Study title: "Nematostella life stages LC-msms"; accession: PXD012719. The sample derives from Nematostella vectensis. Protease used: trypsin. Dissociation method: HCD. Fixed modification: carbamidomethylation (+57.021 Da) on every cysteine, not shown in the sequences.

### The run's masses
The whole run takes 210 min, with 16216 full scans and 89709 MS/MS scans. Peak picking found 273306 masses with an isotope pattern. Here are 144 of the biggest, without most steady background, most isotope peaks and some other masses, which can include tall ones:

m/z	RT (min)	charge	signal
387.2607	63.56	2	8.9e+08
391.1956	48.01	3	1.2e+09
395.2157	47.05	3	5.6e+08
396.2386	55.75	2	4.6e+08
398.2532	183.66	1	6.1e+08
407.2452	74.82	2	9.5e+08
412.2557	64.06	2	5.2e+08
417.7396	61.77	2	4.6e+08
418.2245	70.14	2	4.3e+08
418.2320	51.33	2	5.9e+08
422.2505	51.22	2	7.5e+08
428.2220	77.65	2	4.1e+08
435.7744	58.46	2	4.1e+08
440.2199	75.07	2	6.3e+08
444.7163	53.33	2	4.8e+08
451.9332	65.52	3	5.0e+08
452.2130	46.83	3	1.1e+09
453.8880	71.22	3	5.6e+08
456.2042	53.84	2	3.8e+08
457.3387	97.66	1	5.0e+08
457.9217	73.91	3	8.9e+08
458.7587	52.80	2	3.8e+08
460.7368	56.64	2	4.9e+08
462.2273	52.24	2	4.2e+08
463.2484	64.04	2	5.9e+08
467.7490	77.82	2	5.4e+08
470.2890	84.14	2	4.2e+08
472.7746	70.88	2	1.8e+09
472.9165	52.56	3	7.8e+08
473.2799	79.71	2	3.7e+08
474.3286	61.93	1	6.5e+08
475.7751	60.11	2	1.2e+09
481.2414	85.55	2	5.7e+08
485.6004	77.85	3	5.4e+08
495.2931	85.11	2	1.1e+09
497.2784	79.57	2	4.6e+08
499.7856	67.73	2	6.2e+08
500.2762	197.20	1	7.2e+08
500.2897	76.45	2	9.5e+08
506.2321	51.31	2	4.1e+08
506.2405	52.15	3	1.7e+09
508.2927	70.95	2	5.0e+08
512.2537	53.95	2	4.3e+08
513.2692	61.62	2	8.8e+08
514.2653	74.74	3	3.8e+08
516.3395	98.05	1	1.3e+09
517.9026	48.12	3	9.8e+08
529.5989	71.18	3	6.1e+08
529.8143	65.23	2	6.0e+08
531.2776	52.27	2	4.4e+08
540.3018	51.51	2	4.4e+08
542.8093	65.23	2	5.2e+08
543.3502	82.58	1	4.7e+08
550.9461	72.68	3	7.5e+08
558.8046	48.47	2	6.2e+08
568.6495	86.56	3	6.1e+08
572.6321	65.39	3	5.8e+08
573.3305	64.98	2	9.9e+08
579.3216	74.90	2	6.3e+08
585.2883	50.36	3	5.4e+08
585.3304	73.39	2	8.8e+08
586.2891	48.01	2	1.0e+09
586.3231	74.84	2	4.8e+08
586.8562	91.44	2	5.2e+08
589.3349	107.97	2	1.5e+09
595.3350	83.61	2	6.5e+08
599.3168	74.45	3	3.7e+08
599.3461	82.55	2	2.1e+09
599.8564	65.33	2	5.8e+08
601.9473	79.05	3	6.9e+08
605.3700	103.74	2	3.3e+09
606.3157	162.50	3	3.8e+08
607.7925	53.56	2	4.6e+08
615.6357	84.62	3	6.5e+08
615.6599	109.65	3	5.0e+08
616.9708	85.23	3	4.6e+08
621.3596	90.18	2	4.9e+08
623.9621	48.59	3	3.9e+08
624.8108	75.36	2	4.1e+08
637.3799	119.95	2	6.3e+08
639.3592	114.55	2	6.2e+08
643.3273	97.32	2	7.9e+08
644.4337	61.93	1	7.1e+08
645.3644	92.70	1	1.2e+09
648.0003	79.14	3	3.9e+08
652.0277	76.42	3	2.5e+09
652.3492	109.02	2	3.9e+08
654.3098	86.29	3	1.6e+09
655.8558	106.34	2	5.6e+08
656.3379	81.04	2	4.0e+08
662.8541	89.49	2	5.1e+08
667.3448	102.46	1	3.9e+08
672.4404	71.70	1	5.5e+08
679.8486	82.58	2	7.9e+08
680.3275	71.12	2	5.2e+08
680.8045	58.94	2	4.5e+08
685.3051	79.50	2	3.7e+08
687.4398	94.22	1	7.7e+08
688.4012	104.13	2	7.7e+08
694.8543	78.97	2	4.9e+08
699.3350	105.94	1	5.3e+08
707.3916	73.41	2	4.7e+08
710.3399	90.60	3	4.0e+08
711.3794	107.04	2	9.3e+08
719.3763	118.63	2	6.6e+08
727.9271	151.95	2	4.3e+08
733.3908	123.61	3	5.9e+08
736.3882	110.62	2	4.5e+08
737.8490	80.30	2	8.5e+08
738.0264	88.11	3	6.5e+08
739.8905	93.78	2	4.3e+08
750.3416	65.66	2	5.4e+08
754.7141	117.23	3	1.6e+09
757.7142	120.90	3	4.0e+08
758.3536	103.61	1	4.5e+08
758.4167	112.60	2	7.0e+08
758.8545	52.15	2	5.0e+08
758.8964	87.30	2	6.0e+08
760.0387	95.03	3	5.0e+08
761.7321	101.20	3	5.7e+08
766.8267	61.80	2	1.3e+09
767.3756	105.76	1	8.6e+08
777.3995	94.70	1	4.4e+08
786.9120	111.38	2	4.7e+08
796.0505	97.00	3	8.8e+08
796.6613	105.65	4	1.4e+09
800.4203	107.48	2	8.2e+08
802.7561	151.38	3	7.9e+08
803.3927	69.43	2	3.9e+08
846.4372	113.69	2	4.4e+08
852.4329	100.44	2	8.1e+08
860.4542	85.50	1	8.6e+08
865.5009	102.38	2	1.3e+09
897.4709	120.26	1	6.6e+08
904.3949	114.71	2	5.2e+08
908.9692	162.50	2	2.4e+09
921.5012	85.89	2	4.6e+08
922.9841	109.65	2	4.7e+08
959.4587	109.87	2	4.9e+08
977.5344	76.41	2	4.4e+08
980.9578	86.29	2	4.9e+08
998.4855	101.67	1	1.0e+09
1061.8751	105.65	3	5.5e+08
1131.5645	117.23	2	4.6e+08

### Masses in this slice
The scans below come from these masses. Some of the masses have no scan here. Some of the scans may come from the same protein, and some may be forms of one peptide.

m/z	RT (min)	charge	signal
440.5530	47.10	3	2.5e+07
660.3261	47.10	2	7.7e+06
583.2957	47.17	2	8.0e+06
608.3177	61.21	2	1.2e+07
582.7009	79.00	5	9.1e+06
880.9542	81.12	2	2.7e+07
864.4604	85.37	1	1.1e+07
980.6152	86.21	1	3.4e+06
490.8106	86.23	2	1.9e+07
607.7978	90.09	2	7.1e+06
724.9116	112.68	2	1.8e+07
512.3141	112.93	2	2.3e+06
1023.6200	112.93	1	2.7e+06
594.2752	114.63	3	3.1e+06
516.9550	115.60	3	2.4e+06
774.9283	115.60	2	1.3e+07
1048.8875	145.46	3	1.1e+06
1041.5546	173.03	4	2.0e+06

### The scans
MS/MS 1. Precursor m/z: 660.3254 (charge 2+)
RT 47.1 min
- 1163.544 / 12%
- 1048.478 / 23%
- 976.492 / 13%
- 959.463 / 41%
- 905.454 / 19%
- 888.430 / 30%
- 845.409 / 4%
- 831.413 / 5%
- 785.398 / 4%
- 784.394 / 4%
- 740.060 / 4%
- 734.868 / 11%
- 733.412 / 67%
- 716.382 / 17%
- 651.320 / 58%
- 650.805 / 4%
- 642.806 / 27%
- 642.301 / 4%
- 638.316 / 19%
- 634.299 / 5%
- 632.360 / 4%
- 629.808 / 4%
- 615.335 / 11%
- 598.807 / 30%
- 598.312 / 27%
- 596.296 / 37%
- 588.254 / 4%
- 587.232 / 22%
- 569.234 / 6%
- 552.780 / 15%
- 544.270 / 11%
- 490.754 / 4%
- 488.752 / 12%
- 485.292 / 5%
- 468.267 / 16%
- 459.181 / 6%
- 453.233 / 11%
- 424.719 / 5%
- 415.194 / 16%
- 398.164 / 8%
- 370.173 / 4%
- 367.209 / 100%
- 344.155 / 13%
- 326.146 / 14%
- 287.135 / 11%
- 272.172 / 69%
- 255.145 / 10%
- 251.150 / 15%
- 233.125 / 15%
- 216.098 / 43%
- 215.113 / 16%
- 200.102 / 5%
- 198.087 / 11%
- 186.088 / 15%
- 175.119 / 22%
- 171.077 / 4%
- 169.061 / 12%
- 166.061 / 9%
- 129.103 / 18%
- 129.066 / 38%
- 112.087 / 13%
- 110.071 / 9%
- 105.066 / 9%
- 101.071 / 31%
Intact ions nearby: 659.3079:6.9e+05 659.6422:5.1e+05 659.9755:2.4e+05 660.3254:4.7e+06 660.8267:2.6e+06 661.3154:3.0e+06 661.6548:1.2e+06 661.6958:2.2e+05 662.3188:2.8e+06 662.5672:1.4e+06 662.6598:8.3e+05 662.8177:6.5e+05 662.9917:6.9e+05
Candidate sequences: {"GASQAGDTFGRPR": "confident, 99%"}
Fragment assignments: 175.119 y1, 272.172 y2, 485.292 y4, 632.360 y5, 733.412 y6, 367.209 y6^2, 424.719 y7^2, 905.454 y8, 453.233 y8^2, 976.492 y9, 488.752 y9^2, 552.780 y10^2, 596.296 y11^2, 129.066 b2, 216.098 b3, 344.155 b4, 415.194 b5, 1048.478 b11, 255.145 y2-17, 468.267 y4-17, 615.335 y5-17, 716.382 y6-17, 831.413 y7-17, 888.430 y8-17, 959.463 y9-17, 544.270 y10-17^2, 198.087 b3-18, 326.146 b4-18, 398.164 b5-17, 569.234 b7-18, 101.071 a2, 651.320 precursor-18^2, 200.102 internal QA, 287.135 internal ASQ, 112.087 imm(R-17)

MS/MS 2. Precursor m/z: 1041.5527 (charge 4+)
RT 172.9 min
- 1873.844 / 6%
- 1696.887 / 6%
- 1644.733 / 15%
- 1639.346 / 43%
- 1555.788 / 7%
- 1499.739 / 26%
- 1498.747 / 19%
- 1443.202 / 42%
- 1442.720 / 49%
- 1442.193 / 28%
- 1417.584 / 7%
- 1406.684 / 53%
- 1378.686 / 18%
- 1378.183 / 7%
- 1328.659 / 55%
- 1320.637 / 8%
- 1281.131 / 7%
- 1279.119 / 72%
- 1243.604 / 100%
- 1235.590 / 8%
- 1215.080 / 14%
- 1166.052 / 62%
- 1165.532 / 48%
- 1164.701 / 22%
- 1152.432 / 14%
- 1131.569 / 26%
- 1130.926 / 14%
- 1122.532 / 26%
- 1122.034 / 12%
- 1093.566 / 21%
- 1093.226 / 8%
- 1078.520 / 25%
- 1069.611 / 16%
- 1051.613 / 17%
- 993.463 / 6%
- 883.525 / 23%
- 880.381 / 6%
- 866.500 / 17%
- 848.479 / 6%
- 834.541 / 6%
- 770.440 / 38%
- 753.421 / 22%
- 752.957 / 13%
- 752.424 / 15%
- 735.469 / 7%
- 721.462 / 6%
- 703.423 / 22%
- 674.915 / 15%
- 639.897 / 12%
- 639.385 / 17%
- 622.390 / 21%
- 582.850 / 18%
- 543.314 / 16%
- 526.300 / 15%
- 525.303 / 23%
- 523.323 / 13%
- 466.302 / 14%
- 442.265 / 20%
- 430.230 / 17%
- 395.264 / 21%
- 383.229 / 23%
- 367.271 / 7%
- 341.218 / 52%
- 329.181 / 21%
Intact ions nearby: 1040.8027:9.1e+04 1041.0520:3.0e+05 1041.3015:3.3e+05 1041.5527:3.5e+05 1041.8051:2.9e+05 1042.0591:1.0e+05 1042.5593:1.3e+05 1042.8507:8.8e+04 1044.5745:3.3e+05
Candidate sequences: {"NILTTNILPAIIAGVVAGVSSGLILDNIHKAEESGNCEEK isolated at M+3": "confident, 99%"}
Fragment assignments: 1152.432 y10, 1417.584 y12, 1644.733 y14, 880.381 y15^2, 993.463 y17^2, 1078.520 y19^2, 1122.034 y20^2, 1165.532 y21^2, 1215.080 y22^2, 1243.604 y23^2, 1279.119 y24^2, 1328.659 y25^2, 1378.183 y26^2, 1406.684 y27^2, 1442.193 y28^2, 1498.747 y29^2, 1639.346 y32^2, 1093.226 y32^3, 1130.926 y33^3, 341.218 b3, 442.265 b4, 543.314 b5, 770.440 b7, 883.525 b8, 1051.613 b10, 1164.701 b11, 525.303 b5-18, 752.424 b7-18, 753.421 b7-17, 866.500 b8-17, 329.181 internal TNI, 395.264 internal ILPA, 430.230 internal LTTN, 466.302 internal PAIIA, 523.323 internal PAIIAG, 1093.566 y32^3+i, 1122.532 y20^2+i, 1378.686 y26^2+i

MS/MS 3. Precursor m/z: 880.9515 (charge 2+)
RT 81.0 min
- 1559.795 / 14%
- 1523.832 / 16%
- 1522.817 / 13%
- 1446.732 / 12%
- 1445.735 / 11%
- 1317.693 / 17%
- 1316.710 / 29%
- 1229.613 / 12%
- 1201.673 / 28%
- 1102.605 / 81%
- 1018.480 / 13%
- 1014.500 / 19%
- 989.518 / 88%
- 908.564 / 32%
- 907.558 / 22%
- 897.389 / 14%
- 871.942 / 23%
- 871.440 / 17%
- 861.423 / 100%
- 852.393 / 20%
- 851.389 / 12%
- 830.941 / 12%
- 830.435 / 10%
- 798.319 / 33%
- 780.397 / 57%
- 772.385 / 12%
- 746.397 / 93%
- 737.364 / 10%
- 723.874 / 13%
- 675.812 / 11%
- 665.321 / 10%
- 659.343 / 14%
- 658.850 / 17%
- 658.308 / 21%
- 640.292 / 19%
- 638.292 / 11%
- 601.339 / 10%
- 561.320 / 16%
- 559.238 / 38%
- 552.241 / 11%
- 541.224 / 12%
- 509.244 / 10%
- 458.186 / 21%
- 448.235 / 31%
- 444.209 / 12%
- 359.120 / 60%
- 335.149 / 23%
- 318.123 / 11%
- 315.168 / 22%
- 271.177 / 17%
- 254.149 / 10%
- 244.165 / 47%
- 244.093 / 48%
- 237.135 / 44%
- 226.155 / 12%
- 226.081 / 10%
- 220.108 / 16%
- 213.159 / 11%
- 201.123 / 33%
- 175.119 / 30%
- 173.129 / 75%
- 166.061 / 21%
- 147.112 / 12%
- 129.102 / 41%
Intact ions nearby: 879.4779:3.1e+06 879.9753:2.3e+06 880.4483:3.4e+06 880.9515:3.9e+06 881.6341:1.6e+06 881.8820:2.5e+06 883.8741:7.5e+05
Candidate sequences: {"SINEDVLKDGQILCR isolated at M+1": "confident, 99%"}
Fragment assignments: 175.119 y1, 335.149 y2, 448.235 y3, 561.320 y4, 746.397 y6, 861.423 y7, 989.518 y8, 1102.605 y9, 1201.673 y10, 601.339 y10^2, 1316.710 y11, 658.850 y11^2, 1445.735 y12, 1559.795 y13, 780.397 y13^2, 201.123 b2, 315.168 b3, 444.209 b4, 559.238 b5, 658.308 b6, 1014.500 b9, 318.123 y2-17, 541.224 b5-18, 640.292 b6-18, 173.129 a2, 871.440 precursor-18^2, 871.942 precursor-17^2, 213.159 internal VL, 226.081 internal NE-18, 244.093 internal NE, 359.120 internal NED, 458.186 internal NEDV, 1446.732 y12+i

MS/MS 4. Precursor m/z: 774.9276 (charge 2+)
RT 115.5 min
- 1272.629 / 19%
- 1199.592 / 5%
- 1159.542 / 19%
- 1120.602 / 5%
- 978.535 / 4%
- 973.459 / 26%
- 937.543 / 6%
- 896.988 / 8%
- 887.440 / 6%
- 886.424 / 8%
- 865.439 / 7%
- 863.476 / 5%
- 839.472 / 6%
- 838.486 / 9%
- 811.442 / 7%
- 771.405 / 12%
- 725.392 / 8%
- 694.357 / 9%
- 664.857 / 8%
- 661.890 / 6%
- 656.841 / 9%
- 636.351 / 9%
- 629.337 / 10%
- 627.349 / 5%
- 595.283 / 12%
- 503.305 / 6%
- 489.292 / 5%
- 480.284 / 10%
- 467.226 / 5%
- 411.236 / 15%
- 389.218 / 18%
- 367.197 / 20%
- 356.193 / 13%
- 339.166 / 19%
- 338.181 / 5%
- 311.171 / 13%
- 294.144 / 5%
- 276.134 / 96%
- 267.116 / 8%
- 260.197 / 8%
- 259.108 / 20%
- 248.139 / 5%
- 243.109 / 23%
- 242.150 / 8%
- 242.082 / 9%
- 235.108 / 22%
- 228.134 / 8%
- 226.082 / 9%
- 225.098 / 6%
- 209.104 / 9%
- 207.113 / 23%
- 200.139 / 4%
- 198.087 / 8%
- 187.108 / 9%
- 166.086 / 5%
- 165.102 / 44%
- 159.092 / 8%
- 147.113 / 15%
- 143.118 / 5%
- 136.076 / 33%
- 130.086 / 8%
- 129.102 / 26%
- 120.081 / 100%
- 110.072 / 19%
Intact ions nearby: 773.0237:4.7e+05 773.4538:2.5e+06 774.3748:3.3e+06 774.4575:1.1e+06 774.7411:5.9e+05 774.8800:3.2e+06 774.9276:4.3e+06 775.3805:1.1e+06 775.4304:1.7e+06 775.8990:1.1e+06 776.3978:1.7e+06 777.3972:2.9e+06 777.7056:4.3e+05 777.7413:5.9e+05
Candidate sequences: {"QNIQQVINSIHALA": "fairly confident, 90%"}
Fragment assignments: 411.236 y4, 725.392 y7, 838.486 y8, 937.543 y9, 243.109 b2, 356.193 b3, 225.098 b2-18, 226.082 b2-17, 338.181 b3-18, 339.166 b3-17, 467.226 b4-17, 595.283 b5-17, 694.357 b6-17, 1120.602 b10-18, 629.337 b11-18^2, 664.857 b12-18^2, 110.072 imm(H)

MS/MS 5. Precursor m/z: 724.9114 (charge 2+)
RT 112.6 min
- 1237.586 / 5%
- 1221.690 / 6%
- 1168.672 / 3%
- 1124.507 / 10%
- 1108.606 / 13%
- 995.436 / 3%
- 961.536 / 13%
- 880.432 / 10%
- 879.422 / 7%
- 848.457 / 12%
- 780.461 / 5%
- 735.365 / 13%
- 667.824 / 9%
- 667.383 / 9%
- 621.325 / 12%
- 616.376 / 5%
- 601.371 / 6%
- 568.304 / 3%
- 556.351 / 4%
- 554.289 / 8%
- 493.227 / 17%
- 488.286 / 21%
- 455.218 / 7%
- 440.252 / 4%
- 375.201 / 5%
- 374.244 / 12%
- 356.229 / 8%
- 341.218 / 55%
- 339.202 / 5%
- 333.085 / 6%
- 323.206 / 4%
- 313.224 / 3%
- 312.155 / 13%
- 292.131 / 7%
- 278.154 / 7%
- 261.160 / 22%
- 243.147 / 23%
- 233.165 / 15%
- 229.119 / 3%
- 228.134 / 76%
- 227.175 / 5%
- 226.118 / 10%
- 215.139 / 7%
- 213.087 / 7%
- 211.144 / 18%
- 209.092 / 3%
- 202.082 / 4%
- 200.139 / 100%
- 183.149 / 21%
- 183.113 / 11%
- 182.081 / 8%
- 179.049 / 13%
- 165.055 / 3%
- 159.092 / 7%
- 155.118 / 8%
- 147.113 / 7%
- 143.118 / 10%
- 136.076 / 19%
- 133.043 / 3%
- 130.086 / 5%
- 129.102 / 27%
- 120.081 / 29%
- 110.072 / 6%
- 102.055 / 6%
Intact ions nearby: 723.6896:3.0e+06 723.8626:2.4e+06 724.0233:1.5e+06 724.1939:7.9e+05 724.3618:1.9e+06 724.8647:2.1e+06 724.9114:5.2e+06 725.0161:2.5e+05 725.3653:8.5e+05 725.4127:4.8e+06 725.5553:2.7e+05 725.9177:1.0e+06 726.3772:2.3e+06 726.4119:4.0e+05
Candidate sequences: no confident match

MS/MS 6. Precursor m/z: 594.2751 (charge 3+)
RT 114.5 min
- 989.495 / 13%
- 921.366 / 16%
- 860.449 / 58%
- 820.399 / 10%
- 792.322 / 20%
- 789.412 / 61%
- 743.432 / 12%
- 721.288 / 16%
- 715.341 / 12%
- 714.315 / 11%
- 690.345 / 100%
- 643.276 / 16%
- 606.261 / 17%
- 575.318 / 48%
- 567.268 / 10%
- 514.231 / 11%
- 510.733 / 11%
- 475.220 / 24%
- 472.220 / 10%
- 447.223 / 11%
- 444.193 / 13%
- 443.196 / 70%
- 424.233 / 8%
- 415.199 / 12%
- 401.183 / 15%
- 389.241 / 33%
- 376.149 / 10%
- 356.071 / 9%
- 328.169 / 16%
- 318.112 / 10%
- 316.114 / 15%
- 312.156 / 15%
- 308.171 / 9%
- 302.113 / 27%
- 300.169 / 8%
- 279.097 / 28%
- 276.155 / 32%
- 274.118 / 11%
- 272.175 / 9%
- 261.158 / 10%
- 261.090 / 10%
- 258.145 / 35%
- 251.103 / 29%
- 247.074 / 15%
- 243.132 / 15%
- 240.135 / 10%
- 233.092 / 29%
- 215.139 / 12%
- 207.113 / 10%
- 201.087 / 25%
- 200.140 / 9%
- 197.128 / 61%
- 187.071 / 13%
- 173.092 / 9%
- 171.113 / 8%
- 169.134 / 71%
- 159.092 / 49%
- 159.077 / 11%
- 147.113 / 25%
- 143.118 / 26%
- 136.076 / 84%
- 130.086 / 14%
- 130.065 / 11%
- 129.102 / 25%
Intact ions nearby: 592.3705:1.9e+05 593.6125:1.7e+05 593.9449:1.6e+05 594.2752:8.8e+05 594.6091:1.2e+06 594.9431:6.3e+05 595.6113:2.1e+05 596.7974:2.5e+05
Candidate sequences: {"YDPVMDAEAVDWIEK": "confident, 99%"}
Fragment assignments: 147.113 y1, 276.155 y2, 389.241 y3, 575.318 y4, 690.345 y5, 789.412 y6, 860.449 y7, 989.495 y8, 279.097 b2, 376.149 b3, 475.220 b4, 606.261 b5, 721.288 b6, 792.322 b7, 921.366 b8, 129.102 y1-18, 130.086 y1-17, 258.145 y2-18, 261.090 b2-18, 251.103 a2, 447.223 a4, 143.118 internal AV-28, 159.077 internal DA-28, 169.134 internal PV-28, 171.113 internal AV, 173.092 internal AE-28, 187.071 internal DA, 197.128 internal PV, 201.087 internal AE, 215.139 internal IE-28, 243.132 internal IE, 247.074 internal MD, 272.175 internal WI-28, 274.118 internal DW-28, 300.169 internal WI, 302.113 internal DW, 312.156 internal DPV, 316.114 internal DAE, 318.112 internal MDA, 328.169 internal PVM, 401.183 internal VDW, 415.199 internal DWI, 443.196 internal DPVM, 472.220 internal AVDW, 514.231 internal PVMDA, 643.276 internal PVMDAE, 136.076 imm(Y), 159.092 imm(W)

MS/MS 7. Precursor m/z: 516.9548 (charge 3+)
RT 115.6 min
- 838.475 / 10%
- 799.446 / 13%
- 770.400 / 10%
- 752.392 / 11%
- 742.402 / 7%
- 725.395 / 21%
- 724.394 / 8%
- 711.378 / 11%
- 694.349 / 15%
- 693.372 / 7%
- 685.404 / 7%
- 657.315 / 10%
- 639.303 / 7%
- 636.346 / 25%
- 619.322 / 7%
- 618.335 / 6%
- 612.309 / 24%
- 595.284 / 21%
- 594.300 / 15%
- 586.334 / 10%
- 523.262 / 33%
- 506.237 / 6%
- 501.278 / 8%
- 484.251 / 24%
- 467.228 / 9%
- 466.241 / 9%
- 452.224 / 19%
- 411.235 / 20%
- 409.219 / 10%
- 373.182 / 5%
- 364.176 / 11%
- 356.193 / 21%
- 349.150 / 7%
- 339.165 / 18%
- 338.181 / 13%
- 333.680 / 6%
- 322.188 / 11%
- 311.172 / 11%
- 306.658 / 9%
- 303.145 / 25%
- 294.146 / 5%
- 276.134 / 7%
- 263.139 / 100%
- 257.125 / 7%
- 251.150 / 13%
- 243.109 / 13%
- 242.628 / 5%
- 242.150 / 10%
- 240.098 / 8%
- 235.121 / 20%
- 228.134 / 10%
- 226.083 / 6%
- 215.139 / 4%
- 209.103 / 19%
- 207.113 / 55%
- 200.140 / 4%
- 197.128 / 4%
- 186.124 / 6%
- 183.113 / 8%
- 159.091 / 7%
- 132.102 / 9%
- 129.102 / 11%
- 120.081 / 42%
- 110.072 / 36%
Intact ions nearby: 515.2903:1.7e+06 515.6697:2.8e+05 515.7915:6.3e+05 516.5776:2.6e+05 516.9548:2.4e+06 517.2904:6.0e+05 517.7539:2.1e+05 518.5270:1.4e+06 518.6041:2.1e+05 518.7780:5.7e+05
The same neutral mass as scan 4, in a different charge state and at about the same time. The peaks in common include scan 4's b2, b3, y4, y7 and y8.
Candidate sequences: {"QNIQQVINSIHALA": "confident, 99%"}
Fragment assignments: 411.235 y4, 725.395 y7, 838.475 y8, 243.109 b2, 356.193 b3, 484.251 b4, 612.309 b5, 711.378 b6, 226.083 b2-17, 338.181 b3-18, 339.165 b3-17, 466.241 b4-18, 467.228 b4-17, 594.300 b5-18, 595.284 b5-17, 693.372 b6-18, 694.349 b6-17, 322.188 internal IHA, 409.219 internal SIHA, 452.224 internal NSIH, 110.072 imm(H)

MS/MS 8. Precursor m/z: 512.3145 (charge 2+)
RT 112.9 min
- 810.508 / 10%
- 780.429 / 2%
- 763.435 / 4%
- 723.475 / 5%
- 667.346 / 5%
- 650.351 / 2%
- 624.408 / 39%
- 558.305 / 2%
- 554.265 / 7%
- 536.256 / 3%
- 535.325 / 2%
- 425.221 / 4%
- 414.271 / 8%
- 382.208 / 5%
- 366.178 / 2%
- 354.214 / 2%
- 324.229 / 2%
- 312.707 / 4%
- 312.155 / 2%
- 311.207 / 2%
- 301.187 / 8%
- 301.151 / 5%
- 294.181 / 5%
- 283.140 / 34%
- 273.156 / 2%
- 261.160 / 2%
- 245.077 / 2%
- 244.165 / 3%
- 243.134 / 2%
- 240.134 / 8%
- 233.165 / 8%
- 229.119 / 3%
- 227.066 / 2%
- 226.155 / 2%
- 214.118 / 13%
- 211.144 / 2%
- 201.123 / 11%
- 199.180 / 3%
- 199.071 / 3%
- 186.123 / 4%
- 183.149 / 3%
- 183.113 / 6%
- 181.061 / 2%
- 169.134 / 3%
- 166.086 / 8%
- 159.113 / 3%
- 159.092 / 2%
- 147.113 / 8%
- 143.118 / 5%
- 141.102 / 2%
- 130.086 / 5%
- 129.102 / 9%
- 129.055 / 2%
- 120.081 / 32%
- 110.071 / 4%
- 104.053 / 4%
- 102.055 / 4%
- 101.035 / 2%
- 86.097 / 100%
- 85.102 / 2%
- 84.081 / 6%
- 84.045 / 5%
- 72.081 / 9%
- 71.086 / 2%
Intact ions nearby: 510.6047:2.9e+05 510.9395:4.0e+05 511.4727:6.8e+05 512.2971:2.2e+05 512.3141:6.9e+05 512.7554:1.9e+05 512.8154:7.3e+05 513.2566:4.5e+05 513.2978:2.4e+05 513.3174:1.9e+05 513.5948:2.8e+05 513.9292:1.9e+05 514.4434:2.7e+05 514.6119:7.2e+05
Candidate sequences: {"[Carbamyl]-GLSVPILGPK": "fairly confident, 85%"}
Fragment assignments: 147.113 y1, 244.165 y2, 301.187 y3, 414.271 y4, 624.408 y6, 312.707 y6^2, 723.475 y7, 810.508 y8, 101.035 b1, 214.118 b2, 301.151 b3, 129.102 y1-18, 130.086 y1-17, 226.155 y2-18, 283.140 b3-18, 382.208 b4-18, 186.123 a2, 273.156 a3, 183.113 internal LS-18, 183.149 internal PI-28, 201.123 internal LS, 211.144 internal PI, 324.229 internal PIL, 72.081 imm(V), 84.081 imm(K-17), 86.097 imm(L/I)

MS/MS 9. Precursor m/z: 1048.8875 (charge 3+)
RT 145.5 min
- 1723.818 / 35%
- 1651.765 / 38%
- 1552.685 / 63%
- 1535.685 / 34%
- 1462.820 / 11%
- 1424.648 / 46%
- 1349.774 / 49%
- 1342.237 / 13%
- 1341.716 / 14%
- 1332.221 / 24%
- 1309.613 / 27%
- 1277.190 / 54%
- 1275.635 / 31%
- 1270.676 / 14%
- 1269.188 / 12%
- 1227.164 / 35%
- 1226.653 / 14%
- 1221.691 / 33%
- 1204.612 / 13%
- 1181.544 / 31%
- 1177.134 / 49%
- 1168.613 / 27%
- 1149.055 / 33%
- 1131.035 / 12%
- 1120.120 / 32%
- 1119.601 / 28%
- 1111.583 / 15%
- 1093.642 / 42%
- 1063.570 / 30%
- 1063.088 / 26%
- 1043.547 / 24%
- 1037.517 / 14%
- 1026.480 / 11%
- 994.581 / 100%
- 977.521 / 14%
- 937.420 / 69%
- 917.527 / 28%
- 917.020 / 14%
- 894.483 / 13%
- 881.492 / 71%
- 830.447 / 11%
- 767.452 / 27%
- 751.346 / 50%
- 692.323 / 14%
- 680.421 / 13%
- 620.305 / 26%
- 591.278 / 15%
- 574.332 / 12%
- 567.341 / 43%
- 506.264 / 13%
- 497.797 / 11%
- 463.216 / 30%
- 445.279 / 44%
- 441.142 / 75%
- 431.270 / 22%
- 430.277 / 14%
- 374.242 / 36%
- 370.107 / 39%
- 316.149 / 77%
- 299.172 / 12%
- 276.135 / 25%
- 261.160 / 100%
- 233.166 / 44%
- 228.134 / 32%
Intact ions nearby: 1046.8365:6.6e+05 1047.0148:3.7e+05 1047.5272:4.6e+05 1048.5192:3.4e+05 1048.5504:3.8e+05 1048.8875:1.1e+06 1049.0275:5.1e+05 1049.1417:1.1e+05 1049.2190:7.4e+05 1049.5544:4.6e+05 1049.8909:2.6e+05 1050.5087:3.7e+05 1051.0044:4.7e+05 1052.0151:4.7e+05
Candidate sequences: {"SDLFQTVDLYEKQNIQQVINSIHALAR isolated at M+1": "confident, 99%"}
Fragment assignments: 430.277 y4, 567.341 y5, 680.421 y6, 767.452 y7, 881.492 y8, 994.581 y9, 497.797 y9^2, 1093.642 y10, 1221.691 y11, 1349.774 y12, 1462.820 y13, 917.020 y16^2, 1063.088 y18^2, 1119.601 y19^2, 1177.134 y20^2, 1226.653 y21^2, 1277.190 y22^2, 316.149 b3, 463.216 b4, 591.278 b5, 692.323 b6, 1168.613 y20-17^2, 1332.221 y23-18^2, 917.527 y16^2+i, 1227.164 y21^2+i

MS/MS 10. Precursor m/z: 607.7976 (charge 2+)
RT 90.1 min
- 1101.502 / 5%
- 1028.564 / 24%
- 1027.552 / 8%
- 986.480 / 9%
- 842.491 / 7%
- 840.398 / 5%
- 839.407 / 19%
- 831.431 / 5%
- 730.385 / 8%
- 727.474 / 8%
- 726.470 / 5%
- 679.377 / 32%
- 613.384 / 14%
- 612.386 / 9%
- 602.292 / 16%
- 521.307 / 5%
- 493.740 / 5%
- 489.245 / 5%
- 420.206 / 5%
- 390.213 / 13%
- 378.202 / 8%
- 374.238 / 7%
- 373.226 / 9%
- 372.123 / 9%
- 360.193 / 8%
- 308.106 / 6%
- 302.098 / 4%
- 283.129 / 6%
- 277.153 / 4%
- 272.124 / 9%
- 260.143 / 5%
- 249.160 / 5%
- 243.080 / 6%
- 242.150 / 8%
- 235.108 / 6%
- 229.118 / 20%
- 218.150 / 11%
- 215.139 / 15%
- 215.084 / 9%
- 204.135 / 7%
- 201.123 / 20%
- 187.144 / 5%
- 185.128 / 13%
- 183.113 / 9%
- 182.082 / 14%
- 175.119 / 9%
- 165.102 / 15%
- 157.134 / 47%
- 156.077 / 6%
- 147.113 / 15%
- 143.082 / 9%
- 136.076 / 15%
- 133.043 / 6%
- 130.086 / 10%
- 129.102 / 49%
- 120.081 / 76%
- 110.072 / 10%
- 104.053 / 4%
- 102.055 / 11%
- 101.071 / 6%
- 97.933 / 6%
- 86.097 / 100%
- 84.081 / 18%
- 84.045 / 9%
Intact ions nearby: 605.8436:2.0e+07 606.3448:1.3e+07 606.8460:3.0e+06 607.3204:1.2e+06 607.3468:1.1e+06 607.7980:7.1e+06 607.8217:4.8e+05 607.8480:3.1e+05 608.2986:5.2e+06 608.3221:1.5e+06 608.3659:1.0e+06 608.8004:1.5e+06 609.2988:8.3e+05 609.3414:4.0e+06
Candidate sequences: {"LDFCGTFGVAK": "confident, 99%"}
Fragment assignments: 147.113 y1, 218.150 y2, 374.238 y4, 521.307 y5, 679.377 y7, 839.407 y8, 420.206 y8^2, 986.480 y9, 493.740 y9^2, 1101.502 y10, 229.118 b2, 129.102 y1-18, 130.086 y1-17, 201.123 a2, 84.081 imm(K-17), 86.097 imm(L/I), 120.081 imm(F), 133.043 imm(C(cam))

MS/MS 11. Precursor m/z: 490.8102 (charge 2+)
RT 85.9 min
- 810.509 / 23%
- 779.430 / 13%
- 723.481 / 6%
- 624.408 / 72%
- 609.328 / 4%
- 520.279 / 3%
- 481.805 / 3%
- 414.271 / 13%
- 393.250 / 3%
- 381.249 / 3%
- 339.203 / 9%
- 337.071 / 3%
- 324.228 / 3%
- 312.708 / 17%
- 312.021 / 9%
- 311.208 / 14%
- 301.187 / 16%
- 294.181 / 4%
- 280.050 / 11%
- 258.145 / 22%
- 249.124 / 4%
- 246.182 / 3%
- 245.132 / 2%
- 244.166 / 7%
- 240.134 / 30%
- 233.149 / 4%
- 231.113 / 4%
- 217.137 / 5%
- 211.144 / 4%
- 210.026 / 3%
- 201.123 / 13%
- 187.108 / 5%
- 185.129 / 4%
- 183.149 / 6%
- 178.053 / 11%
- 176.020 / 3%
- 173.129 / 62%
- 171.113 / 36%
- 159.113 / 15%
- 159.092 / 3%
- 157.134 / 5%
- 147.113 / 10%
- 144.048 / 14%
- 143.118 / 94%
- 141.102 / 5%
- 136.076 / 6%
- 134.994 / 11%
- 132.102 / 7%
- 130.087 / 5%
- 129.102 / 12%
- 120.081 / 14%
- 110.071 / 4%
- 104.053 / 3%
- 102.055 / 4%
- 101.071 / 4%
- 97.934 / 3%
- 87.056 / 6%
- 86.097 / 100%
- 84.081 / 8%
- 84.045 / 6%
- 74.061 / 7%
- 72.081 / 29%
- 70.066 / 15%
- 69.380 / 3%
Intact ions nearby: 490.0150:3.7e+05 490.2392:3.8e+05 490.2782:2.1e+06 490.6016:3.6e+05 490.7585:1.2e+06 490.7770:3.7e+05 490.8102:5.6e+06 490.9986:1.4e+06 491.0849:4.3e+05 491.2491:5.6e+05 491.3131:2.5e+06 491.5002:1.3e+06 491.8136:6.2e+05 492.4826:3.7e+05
Compared with scan 8, the neutral mass is about 43.01 Da lighter. The peaks in common include scan 8's y1, y2, y3, y4, y6, y6^2, y7 and y8. Shifted by that mass: that scan's b2 to 171.113, b3 to 258.145.
Candidate sequences: {"GLSVPILGPK": "confident, 99%"}
Fragment assignments: 147.113 y1, 244.166 y2, 301.187 y3, 414.271 y4, 624.408 y6, 312.708 y6^2, 723.481 y7, 810.509 y8, 171.113 b2, 258.145 b3, 129.102 y1-18, 130.087 y1-17, 240.134 b3-18, 339.203 b4-18, 143.118 a2, 481.805 precursor-18^2, 159.113 internal SV-28, 173.129 internal LS-28, 183.149 internal PI-28, 187.108 internal SV, 201.123 internal LS, 211.144 internal PI, 324.228 internal PIL, 381.249 internal PILG, 70.066 imm(P), 72.081 imm(V), 84.081 imm(K-17), 86.097 imm(L/I)

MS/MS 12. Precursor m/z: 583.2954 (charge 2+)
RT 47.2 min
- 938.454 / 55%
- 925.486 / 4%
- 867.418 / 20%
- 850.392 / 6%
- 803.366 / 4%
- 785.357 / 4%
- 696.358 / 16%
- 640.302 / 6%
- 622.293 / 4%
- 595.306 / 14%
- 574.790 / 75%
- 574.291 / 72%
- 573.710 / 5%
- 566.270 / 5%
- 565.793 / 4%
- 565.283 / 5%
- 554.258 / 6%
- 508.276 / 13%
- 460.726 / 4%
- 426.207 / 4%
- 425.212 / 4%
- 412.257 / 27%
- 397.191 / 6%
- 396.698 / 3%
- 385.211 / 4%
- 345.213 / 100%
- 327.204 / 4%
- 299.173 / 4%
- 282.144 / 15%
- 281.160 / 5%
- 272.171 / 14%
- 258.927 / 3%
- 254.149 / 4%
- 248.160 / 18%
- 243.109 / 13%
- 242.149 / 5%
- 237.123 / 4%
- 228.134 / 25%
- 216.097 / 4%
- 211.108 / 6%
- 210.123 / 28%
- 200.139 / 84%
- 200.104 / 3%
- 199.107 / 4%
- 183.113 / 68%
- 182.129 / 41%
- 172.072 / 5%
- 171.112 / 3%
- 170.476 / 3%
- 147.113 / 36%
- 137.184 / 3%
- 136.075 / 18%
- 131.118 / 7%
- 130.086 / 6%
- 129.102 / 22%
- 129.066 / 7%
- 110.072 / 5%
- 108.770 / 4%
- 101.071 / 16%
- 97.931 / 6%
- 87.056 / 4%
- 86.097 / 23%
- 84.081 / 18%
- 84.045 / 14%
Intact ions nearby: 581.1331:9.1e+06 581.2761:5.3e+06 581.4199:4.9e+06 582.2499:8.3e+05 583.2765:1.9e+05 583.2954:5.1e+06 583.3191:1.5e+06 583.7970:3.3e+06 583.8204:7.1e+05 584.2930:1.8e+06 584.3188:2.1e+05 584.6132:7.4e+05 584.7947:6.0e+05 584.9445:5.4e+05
Candidate sequences: {"QVAGNTSYPTK": "confident, 99%"}
Fragment assignments: 147.113 y1, 248.160 y2, 345.213 y3, 508.276 y4, 595.306 y5, 696.358 y6, 867.418 y8, 938.454 y9, 228.134 b2, 299.173 b3, 129.102 y1-18, 130.086 y1-17, 327.204 y3-18, 396.698 y7-18^2, 397.191 y7-17^2, 850.392 y8-17, 425.212 y8-18^2, 460.726 y9-18^2, 210.123 b2-18, 211.108 b2-17, 281.160 b3-18, 282.144 b3-17, 554.258 b6-17, 640.302 b7-18, 803.366 b8-18, 101.071 a1, 200.139 a2, 574.291 precursor-18^2, 574.790 precursor-17^2, 129.066 internal AG, 171.112 internal VA, 172.072 internal GN, 199.107 internal PT, 216.097 internal NT, 243.109 internal AGN, 84.045 imm(Q-17), 84.081 imm(K-17), 87.056 imm(N), 136.075 imm(Y)

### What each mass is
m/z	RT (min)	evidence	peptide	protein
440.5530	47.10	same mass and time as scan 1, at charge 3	GASQAGDTFGRPR	Transgelin (A7T059)
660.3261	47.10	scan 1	GASQAGDTFGRPR	Transgelin (A7T059)
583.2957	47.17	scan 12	QVAGNTSYPTK	Transgelin (A7T059)
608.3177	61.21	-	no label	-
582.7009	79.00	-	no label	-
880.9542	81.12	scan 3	SINEDVLKDGQILCR isolated at M+1	Transgelin (A7T059)
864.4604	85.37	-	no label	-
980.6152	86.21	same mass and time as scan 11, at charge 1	GLSVPILGPK	Transgelin (A7T059)
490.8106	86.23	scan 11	GLSVPILGPK	Transgelin (A7T059)
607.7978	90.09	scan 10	LDFCGTFGVAK	Transgelin (A7T059)
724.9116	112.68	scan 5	no label	-
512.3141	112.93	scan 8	[Carbamyl]-GLSVPILGPK	Transgelin (A7T059)
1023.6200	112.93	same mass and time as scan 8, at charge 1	[Carbamyl]-GLSVPILGPK	Transgelin (A7T059)
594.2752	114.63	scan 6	YDPVMDAEAVDWIEK	Transgelin (A7T059)
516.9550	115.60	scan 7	QNIQQVINSIHALA	Transgelin (A7T059)
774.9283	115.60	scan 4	QNIQQVINSIHALA	Transgelin (A7T059)
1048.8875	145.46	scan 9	SDLFQTVDLYEKQNIQQVINSIHALAR isolated at M+1	Transgelin (A7T059)
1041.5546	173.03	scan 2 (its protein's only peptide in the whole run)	NILTTNILPAIIAGVVAGVSSGLILDNIHKAEESGNCEEK isolated at M+3	Uncharacterized protein (A8DUP4) (rests on one peptide)

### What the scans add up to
- Scans 1, 3, 4, 6, 7, 8, 9, 10, 11 and 12: 8 peptides of Transgelin (NEMVEDRAFT_v1g195118, A7T059). These scans cover residues 5-19, 30-44, 73-110, 116-125 and 155-178 of its 178 residues.